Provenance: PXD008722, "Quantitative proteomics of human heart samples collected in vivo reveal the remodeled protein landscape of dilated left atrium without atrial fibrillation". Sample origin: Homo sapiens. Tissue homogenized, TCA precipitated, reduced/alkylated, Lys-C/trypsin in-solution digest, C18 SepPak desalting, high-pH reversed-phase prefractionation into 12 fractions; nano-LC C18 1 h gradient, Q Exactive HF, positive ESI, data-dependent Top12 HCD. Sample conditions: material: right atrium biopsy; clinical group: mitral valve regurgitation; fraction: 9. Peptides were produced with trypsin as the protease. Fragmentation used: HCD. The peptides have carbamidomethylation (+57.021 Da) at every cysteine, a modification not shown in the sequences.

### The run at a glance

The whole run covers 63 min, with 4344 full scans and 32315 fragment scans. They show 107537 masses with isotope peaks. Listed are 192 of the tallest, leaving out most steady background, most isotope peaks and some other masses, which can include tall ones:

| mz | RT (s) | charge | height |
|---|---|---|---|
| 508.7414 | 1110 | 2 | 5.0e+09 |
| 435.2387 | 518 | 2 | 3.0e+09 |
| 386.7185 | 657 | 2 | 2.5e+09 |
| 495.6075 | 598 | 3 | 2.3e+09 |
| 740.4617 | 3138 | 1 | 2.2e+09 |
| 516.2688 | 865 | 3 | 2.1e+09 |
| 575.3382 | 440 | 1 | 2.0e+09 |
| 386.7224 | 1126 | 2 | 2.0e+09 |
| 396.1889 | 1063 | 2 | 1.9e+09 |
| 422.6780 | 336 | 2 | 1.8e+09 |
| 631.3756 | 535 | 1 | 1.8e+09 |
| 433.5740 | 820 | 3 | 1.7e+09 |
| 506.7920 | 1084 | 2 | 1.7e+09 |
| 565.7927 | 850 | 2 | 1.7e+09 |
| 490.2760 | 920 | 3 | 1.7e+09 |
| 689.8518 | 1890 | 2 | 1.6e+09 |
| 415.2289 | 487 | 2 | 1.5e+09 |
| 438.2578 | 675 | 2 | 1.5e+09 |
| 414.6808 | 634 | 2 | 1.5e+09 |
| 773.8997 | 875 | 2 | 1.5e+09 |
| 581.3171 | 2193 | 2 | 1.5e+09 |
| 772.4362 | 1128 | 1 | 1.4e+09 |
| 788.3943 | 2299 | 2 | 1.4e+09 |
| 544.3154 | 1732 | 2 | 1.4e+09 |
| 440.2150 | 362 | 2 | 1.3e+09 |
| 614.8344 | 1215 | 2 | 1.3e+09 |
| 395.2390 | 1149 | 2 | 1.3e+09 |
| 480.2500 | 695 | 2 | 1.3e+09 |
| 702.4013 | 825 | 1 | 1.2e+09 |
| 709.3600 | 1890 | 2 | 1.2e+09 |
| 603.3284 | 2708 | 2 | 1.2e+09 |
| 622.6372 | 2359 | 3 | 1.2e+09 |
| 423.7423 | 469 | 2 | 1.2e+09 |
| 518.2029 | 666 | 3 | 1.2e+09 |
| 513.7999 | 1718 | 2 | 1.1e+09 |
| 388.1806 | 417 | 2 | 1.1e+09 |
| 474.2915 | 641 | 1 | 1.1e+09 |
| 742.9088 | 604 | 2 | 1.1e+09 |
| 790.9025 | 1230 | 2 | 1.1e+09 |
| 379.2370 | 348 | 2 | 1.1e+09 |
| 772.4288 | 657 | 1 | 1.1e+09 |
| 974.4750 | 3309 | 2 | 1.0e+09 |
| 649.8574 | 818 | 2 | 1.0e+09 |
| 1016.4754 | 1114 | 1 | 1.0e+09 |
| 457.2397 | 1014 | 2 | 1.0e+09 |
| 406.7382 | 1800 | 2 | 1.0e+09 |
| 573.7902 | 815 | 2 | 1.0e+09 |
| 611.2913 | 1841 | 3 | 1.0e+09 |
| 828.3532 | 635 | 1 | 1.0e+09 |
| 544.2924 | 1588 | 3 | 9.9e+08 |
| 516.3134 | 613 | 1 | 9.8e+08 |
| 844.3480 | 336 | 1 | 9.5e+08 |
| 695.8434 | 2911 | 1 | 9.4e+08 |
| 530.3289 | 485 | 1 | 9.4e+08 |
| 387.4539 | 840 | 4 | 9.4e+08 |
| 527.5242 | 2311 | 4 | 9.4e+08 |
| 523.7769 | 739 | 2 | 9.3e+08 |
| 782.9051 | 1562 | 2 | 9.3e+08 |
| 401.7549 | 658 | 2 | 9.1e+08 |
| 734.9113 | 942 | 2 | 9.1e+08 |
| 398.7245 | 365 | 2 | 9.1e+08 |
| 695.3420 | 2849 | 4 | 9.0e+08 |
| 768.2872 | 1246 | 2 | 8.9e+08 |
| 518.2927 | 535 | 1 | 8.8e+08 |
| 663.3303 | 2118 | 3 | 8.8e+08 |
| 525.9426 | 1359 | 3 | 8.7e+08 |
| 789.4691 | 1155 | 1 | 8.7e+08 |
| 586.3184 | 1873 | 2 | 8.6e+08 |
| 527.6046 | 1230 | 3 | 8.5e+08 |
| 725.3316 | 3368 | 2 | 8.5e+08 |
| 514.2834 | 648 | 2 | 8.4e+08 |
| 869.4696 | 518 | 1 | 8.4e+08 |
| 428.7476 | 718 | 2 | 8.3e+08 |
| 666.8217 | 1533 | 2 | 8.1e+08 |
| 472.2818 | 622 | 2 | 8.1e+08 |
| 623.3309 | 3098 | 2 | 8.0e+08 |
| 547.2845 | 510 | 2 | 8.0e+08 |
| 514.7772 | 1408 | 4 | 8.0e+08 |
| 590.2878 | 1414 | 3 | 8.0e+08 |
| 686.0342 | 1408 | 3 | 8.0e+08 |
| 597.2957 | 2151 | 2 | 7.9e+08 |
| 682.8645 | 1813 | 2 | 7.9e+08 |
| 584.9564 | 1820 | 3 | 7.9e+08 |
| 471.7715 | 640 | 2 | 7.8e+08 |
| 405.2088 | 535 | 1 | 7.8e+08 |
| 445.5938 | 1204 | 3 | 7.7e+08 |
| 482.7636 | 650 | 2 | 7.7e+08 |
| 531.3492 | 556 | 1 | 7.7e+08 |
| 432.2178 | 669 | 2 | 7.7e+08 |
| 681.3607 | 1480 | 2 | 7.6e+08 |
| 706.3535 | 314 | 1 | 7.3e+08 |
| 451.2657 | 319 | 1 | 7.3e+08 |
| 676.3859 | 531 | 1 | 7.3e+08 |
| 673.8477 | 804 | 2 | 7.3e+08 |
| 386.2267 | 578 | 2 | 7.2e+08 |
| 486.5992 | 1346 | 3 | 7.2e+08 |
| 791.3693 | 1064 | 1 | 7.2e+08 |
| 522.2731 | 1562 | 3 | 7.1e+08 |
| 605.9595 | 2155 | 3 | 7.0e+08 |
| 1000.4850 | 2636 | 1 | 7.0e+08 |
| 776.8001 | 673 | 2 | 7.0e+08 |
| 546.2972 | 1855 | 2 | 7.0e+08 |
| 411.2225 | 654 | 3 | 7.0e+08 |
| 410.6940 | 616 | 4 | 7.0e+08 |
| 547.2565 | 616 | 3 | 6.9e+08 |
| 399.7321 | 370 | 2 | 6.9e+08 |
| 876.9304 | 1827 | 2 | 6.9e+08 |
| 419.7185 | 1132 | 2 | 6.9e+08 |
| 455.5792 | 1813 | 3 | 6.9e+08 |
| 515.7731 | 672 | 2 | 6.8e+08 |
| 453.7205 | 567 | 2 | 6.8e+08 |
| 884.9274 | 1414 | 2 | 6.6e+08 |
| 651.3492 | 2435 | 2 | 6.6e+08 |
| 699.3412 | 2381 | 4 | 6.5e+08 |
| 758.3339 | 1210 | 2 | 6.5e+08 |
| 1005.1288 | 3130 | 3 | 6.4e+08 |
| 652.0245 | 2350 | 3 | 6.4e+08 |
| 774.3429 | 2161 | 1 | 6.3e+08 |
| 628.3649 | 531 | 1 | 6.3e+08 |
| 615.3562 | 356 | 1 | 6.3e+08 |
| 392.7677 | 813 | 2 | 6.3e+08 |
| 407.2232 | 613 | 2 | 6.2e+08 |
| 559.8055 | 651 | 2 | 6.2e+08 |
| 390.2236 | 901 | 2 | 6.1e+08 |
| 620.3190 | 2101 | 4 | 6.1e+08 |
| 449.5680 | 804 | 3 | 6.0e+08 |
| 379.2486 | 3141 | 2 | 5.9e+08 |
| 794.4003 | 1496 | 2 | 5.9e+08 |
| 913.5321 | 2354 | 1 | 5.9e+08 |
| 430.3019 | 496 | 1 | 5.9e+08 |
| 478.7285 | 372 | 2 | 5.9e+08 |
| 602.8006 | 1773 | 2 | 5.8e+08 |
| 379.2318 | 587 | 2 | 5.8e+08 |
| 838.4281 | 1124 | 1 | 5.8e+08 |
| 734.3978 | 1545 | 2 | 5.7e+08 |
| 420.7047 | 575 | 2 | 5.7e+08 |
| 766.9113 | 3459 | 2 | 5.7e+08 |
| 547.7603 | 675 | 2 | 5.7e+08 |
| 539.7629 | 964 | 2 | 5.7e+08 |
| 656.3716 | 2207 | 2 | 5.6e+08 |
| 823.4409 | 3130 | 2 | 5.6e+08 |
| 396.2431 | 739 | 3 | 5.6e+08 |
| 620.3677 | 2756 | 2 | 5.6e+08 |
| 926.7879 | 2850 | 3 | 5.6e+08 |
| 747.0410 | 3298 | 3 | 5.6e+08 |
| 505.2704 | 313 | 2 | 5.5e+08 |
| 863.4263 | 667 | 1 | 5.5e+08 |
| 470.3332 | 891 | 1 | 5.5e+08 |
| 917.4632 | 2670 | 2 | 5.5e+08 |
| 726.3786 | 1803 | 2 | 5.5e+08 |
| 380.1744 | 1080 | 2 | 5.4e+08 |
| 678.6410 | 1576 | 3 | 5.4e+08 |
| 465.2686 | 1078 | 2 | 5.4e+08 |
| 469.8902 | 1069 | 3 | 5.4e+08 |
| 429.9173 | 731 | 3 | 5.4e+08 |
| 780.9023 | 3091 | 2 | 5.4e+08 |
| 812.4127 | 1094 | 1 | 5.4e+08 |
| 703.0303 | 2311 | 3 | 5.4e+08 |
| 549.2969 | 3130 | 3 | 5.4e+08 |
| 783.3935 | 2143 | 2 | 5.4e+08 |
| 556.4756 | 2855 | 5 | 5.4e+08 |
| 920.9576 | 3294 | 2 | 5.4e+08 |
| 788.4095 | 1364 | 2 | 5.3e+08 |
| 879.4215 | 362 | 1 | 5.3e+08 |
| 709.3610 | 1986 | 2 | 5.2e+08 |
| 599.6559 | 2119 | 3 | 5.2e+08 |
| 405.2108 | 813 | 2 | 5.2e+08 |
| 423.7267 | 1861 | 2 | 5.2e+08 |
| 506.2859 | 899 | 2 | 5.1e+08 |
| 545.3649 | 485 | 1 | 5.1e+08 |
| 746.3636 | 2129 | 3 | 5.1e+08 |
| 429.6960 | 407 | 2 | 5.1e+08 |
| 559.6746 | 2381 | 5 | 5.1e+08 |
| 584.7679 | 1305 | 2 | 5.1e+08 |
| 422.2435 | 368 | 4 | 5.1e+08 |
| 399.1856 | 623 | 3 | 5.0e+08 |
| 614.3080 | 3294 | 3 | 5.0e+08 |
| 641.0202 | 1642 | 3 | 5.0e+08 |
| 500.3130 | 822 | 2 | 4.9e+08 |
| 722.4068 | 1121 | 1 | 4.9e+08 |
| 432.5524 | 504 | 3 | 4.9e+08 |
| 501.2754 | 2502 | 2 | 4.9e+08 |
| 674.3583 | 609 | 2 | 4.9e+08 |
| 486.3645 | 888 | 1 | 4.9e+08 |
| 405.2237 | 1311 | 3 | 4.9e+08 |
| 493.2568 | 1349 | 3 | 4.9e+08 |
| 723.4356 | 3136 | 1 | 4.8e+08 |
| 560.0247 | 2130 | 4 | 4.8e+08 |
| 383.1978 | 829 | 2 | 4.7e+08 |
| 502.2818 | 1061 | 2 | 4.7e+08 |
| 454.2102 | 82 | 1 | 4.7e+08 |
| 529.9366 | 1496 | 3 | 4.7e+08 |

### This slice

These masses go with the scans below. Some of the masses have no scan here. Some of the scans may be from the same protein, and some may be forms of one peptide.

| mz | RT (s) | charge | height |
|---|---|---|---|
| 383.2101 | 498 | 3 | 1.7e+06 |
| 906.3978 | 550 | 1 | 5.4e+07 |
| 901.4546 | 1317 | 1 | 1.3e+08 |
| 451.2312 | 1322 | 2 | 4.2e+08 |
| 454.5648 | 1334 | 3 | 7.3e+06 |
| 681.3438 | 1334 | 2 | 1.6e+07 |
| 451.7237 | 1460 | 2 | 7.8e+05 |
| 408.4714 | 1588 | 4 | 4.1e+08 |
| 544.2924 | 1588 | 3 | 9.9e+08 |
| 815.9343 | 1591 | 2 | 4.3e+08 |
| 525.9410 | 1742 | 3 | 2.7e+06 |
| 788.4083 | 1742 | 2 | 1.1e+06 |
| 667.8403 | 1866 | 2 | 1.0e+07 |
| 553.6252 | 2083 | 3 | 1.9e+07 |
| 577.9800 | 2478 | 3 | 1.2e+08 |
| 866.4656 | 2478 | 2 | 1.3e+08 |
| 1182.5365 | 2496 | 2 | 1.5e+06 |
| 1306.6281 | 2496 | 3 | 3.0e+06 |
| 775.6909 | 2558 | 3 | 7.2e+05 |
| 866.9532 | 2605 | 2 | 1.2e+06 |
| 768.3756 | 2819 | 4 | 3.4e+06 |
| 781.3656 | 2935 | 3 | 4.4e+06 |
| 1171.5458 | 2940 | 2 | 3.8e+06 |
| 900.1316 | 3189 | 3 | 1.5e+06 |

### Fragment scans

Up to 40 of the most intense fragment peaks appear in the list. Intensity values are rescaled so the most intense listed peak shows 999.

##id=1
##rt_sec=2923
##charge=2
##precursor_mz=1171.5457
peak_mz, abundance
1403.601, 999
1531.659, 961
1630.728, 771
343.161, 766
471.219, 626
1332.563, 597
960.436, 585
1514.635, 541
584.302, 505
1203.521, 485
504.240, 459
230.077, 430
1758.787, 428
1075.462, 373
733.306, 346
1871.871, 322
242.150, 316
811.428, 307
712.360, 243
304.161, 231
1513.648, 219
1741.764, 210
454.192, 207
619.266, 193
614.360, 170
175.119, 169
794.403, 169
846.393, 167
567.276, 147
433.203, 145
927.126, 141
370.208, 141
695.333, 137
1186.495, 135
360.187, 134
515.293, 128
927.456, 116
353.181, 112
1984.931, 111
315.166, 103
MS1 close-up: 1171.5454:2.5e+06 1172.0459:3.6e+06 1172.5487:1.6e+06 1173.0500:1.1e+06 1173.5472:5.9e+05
Call: NDLQLQVQAEQDNLNDAEER (prob. 0.99)
From: Myosin-6 (MYH6, P13533)
Ion assignments:
  1403.601 y12+
  1531.659 y13+
  1630.728 y14+
  343.161 b3+
  471.219 b4+
  1332.563 y11+
  960.436 y8+
  1514.635 y13-NH3+
  584.302 b5+
  1203.521 y10+
  504.240 y4+
  230.077 b2+
  1758.787 y15+
  1075.462 y9+
  733.306 y6+
  1871.871 y16+
  242.150 int(LQ)
  811.428 b7+
  712.360 b6+
  304.161 y2+
  1513.648 y13-H2O+
  1741.764 y15-NH3+
  454.192 b4-NH3+
  619.266 y5+
  175.119 y1+
  794.403 b7-NH3+
  846.393 y7+
  567.276 b5-NH3+
  433.203 y3+
  370.208 int(QLQ)
  695.333 b6-NH3+
  1186.495 y10-NH3+
  315.166 a3+

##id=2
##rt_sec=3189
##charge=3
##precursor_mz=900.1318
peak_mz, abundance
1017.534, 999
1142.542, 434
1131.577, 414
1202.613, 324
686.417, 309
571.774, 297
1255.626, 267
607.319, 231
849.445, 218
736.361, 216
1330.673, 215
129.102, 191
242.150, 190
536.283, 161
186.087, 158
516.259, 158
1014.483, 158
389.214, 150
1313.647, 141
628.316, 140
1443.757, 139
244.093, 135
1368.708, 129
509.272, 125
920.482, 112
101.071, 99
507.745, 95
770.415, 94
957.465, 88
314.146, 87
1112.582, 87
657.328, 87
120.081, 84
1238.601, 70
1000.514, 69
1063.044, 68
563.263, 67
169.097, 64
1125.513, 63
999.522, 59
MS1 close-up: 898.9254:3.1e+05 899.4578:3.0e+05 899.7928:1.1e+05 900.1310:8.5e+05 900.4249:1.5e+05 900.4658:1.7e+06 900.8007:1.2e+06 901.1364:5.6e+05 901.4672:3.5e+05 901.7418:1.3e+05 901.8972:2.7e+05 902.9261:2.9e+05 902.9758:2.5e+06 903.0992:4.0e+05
Call: ANANKGTLEDQIIQANPALEAFGNAK (prob. 0.99)
From: Myosin-6 (MYH6, P13533)
Ion assignments:
  1017.534 y10+
  1142.542 b11+
  1131.577 y11+
  1202.613 y12+
  571.774 b11++
  1255.626 b12+
  607.319 y6+
  849.445 y8+
  736.361 y7+
  1330.673 y13+
  129.102 y1-H2O+
  242.150 int(QI)
  536.283 y5+
  186.087 b2+
  1014.483 b10+
  389.214 y4+
  1313.647 y13-NH3+
  628.316 b12++
  1443.757 y14+
  244.093 int(DQ)
  1368.708 b13+
  509.272 y10++
  920.482 y9+
  101.071 immonium Q
  507.745 b10++
  770.415 b8+
  314.146 int(QAN)
  657.328 b7+
  120.081 immonium F
  1238.601 b12-NH3+
  1000.514 y10-NH3+
  1063.044 y20-H2O++
  563.263 b11-NH3++
  169.097 int(PA)
  1125.513 b11-NH3+
  999.522 y10-H2O+

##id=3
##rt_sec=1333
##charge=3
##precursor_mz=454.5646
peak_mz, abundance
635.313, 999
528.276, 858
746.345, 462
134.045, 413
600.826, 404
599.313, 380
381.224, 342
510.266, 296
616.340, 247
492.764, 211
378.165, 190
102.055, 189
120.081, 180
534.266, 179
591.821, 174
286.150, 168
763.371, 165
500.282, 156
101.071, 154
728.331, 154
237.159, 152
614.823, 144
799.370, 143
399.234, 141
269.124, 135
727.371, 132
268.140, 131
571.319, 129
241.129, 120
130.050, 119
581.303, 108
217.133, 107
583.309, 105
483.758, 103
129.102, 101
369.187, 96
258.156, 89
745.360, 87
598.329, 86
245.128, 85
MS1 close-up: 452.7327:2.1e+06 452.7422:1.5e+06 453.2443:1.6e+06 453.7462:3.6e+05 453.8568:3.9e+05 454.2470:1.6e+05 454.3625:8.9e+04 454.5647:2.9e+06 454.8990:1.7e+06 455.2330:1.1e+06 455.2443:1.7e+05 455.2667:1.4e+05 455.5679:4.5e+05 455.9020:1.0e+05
Call: ERLEAQTRPFD (prob. 0.99)
From: Myosin-6 (MYH6, P13533) (or a close relative)
Ion assignments:
  635.313 y5+
  528.276 b4+
  746.345 y6-NH3+
  134.045 y1+
  599.313 b5+
  381.224 b3-H2O+
  510.266 b4-H2O+
  492.764 b8++
  378.165 y3+
  102.055 a1+
  120.081 immonium F
  534.266 y4+
  286.150 b2+
  763.371 y6+
  500.282 a4+
  101.071 immonium Q
  614.823 b10++
  399.234 b3+
  269.124 b2-NH3+
  727.371 b6+
  268.140 b2-H2O+
  571.319 a5+
  581.303 b5-H2O+
  217.133 int(PF-CO)
  483.758 b8-H2O++
  258.156 a2+
  745.360 y6-H2O+
  245.128 int(PF)

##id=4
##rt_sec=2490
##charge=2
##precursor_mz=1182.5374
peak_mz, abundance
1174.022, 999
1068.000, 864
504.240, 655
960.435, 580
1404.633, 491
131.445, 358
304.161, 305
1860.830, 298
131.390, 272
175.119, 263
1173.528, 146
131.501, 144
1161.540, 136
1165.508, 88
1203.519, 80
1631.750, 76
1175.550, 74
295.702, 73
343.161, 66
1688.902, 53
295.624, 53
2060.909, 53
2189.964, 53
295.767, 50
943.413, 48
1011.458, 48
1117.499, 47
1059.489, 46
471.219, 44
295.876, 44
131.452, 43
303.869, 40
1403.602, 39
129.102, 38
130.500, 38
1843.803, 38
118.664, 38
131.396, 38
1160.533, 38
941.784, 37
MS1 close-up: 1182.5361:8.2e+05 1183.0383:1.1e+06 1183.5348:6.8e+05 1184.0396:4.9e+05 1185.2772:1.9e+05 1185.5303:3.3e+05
Call: unknown

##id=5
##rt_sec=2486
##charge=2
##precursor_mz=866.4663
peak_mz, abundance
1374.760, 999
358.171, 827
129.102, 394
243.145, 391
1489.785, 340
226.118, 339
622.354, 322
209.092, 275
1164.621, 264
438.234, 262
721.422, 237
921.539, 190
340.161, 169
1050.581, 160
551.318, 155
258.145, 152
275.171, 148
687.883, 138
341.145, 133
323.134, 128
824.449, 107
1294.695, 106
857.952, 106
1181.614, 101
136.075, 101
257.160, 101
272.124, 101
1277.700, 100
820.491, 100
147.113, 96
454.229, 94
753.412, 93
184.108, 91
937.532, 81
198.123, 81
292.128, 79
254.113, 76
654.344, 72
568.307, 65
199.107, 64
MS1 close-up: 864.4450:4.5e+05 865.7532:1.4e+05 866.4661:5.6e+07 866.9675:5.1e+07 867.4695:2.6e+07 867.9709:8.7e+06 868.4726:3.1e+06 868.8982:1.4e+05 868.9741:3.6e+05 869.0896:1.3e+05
Call: NKDPLNETVVALYQK (prob. 0.99)
From: Myosin-6 (MYH6, P13533)
Ion assignments:
  1374.760 y12+
  358.171 b3+
  129.102 y1-H2O+
  243.145 b2+
  1489.785 y13+
  226.118 b2-NH3+
  622.354 y5+
  1164.621 y10+
  438.234 y3+
  721.422 y6+
  921.539 y8+
  340.161 b3-H2O+
  1050.581 y9+
  551.318 y4+
  258.145 y2-NH3+
  275.171 y2+
  687.883 y12++
  341.145 b3-NH3+
  1294.695 b12+
  857.952 precursor-NH3++
  1181.614 b11+
  136.075 immonium Y
  257.160 y2-H2O+
  1277.700 y11+
  820.491 y7+
  147.113 y1+
  454.229 int(PLNE)
  292.128 int(YQ)
  654.344 int(PLNETV)
  568.307 b5+

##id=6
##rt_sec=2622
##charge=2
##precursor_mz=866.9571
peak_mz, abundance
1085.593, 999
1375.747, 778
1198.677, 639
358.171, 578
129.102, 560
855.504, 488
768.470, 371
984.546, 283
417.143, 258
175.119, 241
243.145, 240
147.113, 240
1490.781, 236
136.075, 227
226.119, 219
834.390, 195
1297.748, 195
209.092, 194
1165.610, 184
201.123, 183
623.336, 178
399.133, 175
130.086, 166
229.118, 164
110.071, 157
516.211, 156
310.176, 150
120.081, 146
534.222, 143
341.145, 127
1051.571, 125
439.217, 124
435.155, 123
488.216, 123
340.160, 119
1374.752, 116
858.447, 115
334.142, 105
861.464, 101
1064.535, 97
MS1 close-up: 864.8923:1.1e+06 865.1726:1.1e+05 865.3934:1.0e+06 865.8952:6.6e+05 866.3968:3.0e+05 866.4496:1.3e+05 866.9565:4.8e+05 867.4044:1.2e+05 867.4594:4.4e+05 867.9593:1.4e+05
Compared with scan 5, this peptide measures about 0.98 Da heavier. The peaks in common include scan 5's b2+, b3+ and y1+. Shifted by that mass: that scan's y3+ to 439.217, y5+ to 623.336, y9+ to 1051.571, y10+ to 1165.610, y12+ to 1375.747.
Call: NKDPLNETVVALYQ(deam)K (prob. 0.98)
From: Myosin-6 (MYH6, P13533)
Ion assignments:
  1375.747 y12+
  358.171 b3+
  129.102 y1-H2O+
  243.145 b2+
  147.113 y1+
  1490.781 y13+
  136.075 immonium Y
  226.119 b2-NH3+
  1165.610 y10+
  623.336 y5+
  130.086 y1-NH3+
  341.145 b3-NH3+
  1051.571 y9+
  439.217 y3+
  340.160 b3-H2O+
  858.447 precursor-NH3++

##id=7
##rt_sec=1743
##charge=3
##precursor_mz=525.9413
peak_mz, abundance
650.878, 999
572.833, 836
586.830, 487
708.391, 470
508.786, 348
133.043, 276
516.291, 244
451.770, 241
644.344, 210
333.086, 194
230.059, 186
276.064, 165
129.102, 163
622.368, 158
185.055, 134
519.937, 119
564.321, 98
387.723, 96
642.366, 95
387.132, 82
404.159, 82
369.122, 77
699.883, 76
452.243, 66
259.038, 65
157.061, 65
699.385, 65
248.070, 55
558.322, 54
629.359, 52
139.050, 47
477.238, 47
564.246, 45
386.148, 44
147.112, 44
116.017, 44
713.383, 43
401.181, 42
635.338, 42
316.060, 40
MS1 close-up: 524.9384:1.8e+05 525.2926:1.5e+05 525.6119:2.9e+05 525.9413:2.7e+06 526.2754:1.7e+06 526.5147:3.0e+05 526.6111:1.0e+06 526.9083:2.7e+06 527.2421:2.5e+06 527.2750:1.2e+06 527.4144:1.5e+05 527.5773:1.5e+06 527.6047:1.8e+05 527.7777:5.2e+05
Call: CN(deam)GVLEGIRICRK (prob. 0.99)
From: Myosin-6 (MYH6, P13533) (or a close relative)
Ion assignments:
  650.878 y11++
  572.833 y9++
  708.391 y12++
  133.043 a1+
  516.291 y8++
  451.770 y7++
  333.086 b3+
  276.064 b2+
  129.102 y1-H2O+
  622.368 y10++
  519.937 precursor-H2O+++
  564.321 y9-NH3++
  642.366 y11-NH3++
  699.883 y12-NH3++
  259.038 b2-NH3+
  699.385 y12-H2O++
  248.070 a2+
  147.112 y1+
  316.060 b3-NH3+

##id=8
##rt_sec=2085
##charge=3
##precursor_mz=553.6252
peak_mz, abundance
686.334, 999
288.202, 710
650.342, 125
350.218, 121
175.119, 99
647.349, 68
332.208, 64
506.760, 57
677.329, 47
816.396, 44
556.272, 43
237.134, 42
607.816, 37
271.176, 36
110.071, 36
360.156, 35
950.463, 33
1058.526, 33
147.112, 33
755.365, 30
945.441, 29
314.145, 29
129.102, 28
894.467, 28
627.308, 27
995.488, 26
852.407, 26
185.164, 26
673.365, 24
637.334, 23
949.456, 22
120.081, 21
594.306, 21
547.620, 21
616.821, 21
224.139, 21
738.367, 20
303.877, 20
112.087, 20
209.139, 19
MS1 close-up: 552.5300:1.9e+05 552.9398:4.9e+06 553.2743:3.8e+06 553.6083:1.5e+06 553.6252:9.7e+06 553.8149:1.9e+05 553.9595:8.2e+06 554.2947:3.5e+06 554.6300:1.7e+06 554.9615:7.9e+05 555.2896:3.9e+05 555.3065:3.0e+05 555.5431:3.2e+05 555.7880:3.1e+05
Call: (fo)-ERLEAQTRPFDIR (prob. 0.70)
From: Myosin-6 (MYH6, P13533), if the peptide is right
Ion assignments:
  686.334 b11++
  288.202 y2+
  175.119 y1+
  647.349 y5+
  506.760 b8++
  677.329 b11-H2O++
  556.272 b4+
  607.816 y10-H2O++
  271.176 y2-NH3+
  360.156 int(PFD)
  755.365 b6+
  314.145 b2+
  627.308 b5+
  995.488 b8-NH3+
  673.365 y11++
  120.081 immonium F
  547.620 precursor-H2O+++
  616.821 y10++
  112.087 immonium R-NH3

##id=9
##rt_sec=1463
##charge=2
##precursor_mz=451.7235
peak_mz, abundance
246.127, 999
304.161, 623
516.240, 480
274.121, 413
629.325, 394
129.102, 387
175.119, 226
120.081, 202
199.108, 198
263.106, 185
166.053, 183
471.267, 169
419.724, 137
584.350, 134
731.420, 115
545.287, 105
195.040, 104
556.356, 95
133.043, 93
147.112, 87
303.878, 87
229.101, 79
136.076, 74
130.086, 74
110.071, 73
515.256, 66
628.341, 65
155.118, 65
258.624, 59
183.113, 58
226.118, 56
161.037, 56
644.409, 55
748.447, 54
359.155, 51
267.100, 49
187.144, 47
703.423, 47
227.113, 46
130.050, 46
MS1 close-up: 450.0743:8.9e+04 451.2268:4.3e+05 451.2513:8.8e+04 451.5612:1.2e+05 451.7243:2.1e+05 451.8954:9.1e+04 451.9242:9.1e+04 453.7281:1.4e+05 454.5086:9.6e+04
Call: CIIPN(deam)ER (prob. 0.95)
From: Myosin-6 (MYH6, P13533)
Ion assignments:
  246.127 a2+
  304.161 y2+
  516.240 y4+
  274.121 b2+
  629.325 y5+
  175.119 y1+
  133.043 a1+
  258.624 y4++

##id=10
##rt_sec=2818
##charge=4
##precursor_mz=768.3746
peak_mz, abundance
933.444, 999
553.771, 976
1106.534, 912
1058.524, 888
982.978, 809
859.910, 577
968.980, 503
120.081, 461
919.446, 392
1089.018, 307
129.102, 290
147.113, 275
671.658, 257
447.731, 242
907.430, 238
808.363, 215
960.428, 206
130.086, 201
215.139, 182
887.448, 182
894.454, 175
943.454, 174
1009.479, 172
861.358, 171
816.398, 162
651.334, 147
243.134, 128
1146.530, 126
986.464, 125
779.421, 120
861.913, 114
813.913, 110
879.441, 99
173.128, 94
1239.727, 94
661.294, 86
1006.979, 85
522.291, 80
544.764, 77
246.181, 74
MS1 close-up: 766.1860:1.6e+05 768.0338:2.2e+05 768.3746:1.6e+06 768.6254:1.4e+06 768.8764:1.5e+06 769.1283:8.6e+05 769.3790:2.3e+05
Call: LEAQ(deam)TRPFDIRTECFVPDDKEEFVK (prob. 0.30)
From: Myosin-6 (MYH6, P13533), if the peptide is right
Ion assignments:
  933.444 b15++
  553.771 y9++
  1106.534 y9+
  982.978 b16++
  859.910 b14++
  120.081 immonium F
  1089.018 b18++
  129.102 y1-H2O+
  147.113 y1+
  447.731 y7++
  130.086 y1-NH3+
  215.139 a2+
  894.454 y7+
  943.454 y23+++
  1009.479 y8+
  651.334 y5+
  243.134 b2+
  1146.530 b19++
  986.464 y24+++
  779.421 y6+
  522.291 y4+
  544.764 y9-H2O++
  246.181 y2+

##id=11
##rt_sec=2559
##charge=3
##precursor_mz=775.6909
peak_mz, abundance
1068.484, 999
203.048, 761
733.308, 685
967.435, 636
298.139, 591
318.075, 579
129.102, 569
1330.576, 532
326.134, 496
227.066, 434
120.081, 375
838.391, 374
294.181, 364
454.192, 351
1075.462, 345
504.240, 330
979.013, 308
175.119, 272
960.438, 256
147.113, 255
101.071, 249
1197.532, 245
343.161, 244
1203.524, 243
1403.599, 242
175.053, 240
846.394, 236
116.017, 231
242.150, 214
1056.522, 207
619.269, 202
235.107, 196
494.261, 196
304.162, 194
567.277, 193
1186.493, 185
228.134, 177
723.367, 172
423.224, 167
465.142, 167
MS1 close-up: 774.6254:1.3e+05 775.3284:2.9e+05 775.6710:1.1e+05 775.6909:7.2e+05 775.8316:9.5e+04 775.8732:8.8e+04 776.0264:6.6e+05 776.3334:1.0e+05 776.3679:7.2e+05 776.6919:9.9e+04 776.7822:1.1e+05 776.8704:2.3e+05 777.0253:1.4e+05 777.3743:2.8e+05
Call: N(-nh3)DLQLQVQAEQDNLNDAEER (prob. 0.35); or NDLQ(-nh3)LQVQAEQDNLNDAEER (prob. 0.35)
Same sequence; the site is what is uncertain.
From: Myosin-6 (MYH6, P13533), if the peptide is right
Ion assignments for the first candidate:
  733.308 y6+
  298.139 a3+
  326.134 b3+
  454.192 b4+
  1075.462 y9+
  504.240 y4+
  175.119 y1+
  960.438 y8+
  101.071 immonium Q
  343.161 int(DNL)
  1203.524 y10+
  1403.599 y12+
  846.394 y7+
  619.269 y5+
  304.162 y2+
  567.277 b5+
  1186.493 y10-NH3+

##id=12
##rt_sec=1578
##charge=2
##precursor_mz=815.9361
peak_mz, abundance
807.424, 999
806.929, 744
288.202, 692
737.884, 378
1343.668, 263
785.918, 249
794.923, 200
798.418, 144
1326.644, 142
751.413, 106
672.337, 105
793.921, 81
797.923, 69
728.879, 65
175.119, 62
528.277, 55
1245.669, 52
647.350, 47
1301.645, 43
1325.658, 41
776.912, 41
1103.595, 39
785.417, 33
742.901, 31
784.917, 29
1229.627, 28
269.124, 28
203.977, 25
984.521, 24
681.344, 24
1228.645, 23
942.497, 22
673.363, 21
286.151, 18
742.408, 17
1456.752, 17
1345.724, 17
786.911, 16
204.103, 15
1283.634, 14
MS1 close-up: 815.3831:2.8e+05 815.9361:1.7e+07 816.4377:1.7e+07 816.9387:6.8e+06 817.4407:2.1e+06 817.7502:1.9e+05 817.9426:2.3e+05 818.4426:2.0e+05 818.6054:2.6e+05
Relative to scan 3, the neutral mass is about 269.19 Da heavier. The peaks in common include that scan's b2+ and b4+. Shifted by that mass: that scan's y3+ to 647.350 (y5+ here).
Call: ERLEAQTRPFDIR (prob. 0.99)
From: Myosin-6 (MYH6, P13533)
Ion assignments:
  807.424 precursor-NH3++
  806.929 precursor-H2O++
  288.202 y2+
  1343.668 b11+
  1326.644 b11-NH3+
  751.413 y12++
  672.337 b11++
  728.879 b12++
  175.119 y1+
  528.277 b4+
  647.350 y5+
  1325.658 b11-H2O+
  1103.595 y9+
  742.901 y12-NH3++
  269.124 b2-NH3+
  984.521 b8+
  1228.645 b10+
  673.363 y11++
  286.151 b2+
  742.408 y12-H2O++
  1456.752 b12+
  1345.724 y11+

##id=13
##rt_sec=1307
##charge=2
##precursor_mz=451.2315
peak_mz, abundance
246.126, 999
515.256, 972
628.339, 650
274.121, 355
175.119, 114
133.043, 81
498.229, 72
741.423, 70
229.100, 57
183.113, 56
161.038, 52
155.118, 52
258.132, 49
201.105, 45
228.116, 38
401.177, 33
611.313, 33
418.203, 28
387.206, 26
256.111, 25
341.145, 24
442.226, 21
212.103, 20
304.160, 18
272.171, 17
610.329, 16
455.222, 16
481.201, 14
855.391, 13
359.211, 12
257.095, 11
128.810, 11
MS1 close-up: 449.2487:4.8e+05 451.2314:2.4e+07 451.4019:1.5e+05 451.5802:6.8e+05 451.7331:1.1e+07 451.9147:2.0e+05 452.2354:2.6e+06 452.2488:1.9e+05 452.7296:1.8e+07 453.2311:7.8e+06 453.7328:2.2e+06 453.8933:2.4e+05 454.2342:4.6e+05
Against scan 9, this peptide measures about 0.98 Da lighter. The peaks in common include that scan's b2+, y1+ and y2+. Moved by the same mass, divided by the ion's charge: that scan's y4+ to 515.256, y4++ to 258.132, y5+ to 628.339.
Call: CIIPNER (prob. 0.99)
From: Myosin-6 (MYH6, P13533)
Ion assignments:
  246.126 a2+
  515.256 y4+
  628.339 y5+
  274.121 b2+
  175.119 y1+
  133.043 a1+
  498.229 y4-NH3+
  741.423 y6+
  258.132 y4++
  401.177 y3-NH3+
  611.313 y5-NH3+
  418.203 y3+
  387.206 b3+
  256.111 b2-H2O+
  341.145 int(PNE)
  442.226 precursor-H2O++
  212.103 int(PN)
  304.160 y2+
  610.329 y5-H2O+
  359.211 a3+

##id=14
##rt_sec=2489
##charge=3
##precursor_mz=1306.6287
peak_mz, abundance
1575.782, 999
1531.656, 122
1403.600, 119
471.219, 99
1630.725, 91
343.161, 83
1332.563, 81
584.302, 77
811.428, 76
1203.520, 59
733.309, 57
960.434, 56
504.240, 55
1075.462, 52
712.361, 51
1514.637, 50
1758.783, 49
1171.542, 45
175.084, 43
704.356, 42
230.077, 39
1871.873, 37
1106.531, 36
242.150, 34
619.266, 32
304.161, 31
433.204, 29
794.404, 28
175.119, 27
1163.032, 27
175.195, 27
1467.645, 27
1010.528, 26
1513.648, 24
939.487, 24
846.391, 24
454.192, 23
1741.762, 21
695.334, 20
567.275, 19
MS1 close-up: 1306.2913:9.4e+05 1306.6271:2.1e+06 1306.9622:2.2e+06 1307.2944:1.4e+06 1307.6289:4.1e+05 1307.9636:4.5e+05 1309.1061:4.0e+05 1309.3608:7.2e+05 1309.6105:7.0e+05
Call: ELEEKM(ox)VSLLQEKN(deam)DLQLQVQAEQDNLNDAEER via the M+2 peak (prob. 0.50); or ELEEKM(ox)VSLLQ(deam)EKNDLQLQVQAEQDNLNDAEER via the M+2 peak (prob. 0.20); or ELEEKM(ox)VSLLQEKNDLQ(deam)LQVQAEQDNLNDAEER via the M+2 peak (prob. 0.10); or ELEEKM(ox)VSLLQEKNDLQLQVQAEQDNLNDAEER via the M+3 peak (prob. 0.05)
The extra dalton could be deamidation or an isotope peak.
From: Myosin-6 (MYH6, P13533)
Ion assignments for the first candidate:
  1531.656 y13+
  1403.600 y12+
  471.219 int(QDNL)
  1630.725 y14+
  343.161 int(DNL)
  1332.563 y11+
  1203.520 y10+
  733.309 y6+
  960.434 y8+
  504.240 y4+
  1075.462 y9+
  1514.637 y13-NH3+
  1758.783 y15+
  1871.873 y16+
  619.266 y5+
  304.161 y2+
  433.204 y3+
  175.119 y1+
  1163.032 y20-H2O++
  1513.648 y13-H2O+
  846.391 y7+
  1741.762 y15-NH3+

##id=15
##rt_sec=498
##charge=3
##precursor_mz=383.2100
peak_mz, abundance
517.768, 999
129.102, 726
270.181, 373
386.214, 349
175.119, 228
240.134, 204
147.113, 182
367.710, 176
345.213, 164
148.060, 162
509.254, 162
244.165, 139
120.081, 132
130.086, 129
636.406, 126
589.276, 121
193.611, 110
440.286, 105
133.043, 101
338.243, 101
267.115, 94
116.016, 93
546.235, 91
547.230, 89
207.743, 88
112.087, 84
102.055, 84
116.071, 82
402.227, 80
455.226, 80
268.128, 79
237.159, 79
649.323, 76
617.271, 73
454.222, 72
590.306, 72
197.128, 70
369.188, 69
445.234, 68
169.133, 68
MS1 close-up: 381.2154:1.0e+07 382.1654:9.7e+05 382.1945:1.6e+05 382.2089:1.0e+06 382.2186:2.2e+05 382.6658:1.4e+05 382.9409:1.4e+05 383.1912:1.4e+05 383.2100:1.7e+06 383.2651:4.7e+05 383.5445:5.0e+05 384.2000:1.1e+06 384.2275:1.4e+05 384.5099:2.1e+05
Call: ICRKGFPNR (prob. 0.98)
From: Myosin-6 (MYH6, P13533) (or a close relative)
Ion assignments:
  517.768 y8++
  386.214 y3+
  175.119 y1+
  509.254 y8-NH3++
  120.081 immonium F
  193.611 y3++
  133.043 immonium C(cam)
  112.087 immonium R-NH3
  402.227 a3+
  590.306 y5+
  369.188 y3-NH3+
  445.234 int(CRK)

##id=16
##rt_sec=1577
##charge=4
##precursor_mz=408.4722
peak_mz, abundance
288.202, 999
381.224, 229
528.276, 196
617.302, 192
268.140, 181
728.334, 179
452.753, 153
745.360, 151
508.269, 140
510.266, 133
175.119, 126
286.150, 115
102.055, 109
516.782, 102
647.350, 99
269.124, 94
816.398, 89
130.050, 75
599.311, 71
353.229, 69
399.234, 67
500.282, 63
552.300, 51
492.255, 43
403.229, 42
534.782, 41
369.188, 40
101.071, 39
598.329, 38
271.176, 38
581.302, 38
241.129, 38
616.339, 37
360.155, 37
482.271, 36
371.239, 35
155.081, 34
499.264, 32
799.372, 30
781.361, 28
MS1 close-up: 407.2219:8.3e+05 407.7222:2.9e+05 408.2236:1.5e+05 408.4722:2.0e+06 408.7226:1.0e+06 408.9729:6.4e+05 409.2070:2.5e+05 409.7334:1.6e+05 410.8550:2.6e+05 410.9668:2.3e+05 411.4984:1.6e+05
Same neutral mass as scan 12, in a different charge state and at about the same time. The peaks in common include scan 12's b2+, b4+, y1+, y2+ and y5+.
Call: ERLEAQTRPFDIR (prob. 0.99)
From: Myosin-6 (MYH6, P13533)
Ion assignments:
  288.202 y2+
  381.224 b3-H2O+
  528.276 b4+
  268.140 b2-H2O+
  452.753 y7++
  508.269 y8-NH3++
  510.266 b4-H2O+
  175.119 y1+
  286.150 b2+
  102.055 a1+
  516.782 y8++
  647.350 y5+
  269.124 b2-NH3+
  599.311 b5+
  399.234 b3+
  500.282 a4+
  552.300 y9++
  403.229 y3+
  101.071 immonium Q
  271.176 y2-NH3+
  581.302 b5-H2O+
  360.155 int(PFD)
  371.239 a3+

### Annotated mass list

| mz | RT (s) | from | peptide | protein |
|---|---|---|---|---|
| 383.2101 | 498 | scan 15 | ICRKGFPNR | MYH6 (or a close relative) |
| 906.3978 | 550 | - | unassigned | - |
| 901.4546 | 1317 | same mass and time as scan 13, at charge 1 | CIIPNER | MYH6 |
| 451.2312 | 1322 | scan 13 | CIIPNER | MYH6 |
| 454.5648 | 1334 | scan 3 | ERLEAQTRPFD | MYH6 (or a close relative) |
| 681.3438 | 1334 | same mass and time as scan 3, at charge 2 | ERLEAQTRPFD | MYH6 (or a close relative) |
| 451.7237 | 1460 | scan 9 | CIIPN(deam)ER | MYH6 |
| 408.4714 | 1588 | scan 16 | ERLEAQTRPFDIR | MYH6 |
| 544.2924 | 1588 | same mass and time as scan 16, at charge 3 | ERLEAQTRPFDIR | MYH6 |
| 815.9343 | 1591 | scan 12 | ERLEAQTRPFDIR | MYH6 |
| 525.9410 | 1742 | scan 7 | CN(deam)GVLEGIRICRK | MYH6 (or a close relative) |
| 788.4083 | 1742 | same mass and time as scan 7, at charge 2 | CN(deam)GVLEGIRICRK | MYH6 (or a close relative) |
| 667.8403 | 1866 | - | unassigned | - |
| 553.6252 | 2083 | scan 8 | (fo)-ERLEAQTRPFDIR (uncertain) | MYH6, if the peptide is right |
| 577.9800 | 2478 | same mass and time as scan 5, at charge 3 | NKDPLNETVVALYQK | MYH6 |
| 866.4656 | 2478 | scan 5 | NKDPLNETVVALYQK | MYH6 |
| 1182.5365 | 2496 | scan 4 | unassigned | - |
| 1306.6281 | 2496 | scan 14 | ELEEKM(ox)VSLLQEKN(deam)DLQLQVQAEQDNLNDAEER via the M+2 peak (uncertain) | MYH6 |
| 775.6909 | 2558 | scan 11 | N(-nh3)DLQLQVQAEQDNLNDAEER (only a guess) | MYH6, if the peptide is right |
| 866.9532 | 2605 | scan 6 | NKDPLNETVVALYQ(deam)K | MYH6 |
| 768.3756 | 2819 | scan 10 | LEAQ(deam)TRPFDIRTECFVPDDKEEFVK (only a guess) | MYH6, if the peptide is right |
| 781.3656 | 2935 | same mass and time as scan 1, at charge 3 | NDLQLQVQAEQDNLNDAEER | MYH6 |
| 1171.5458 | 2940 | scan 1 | NDLQLQVQAEQDNLNDAEER | MYH6 |
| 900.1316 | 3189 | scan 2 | ANANKGTLEDQIIQANPALEAFGNAK | MYH6 |

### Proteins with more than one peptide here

- Scans 1, 2, 3, 5, 6, 7, 9, 12, 13, 14, 15 and 16: 9 peptides of Myosin-6 (MYH6, P13533). These scans cover residues 22-34, 210-235, 598-612, 674-680, 697-714 and 874-906 of its 1939 residues. 3 of the peptides could also come from a close relative. Scans 8, 10 and 11 may belong here too.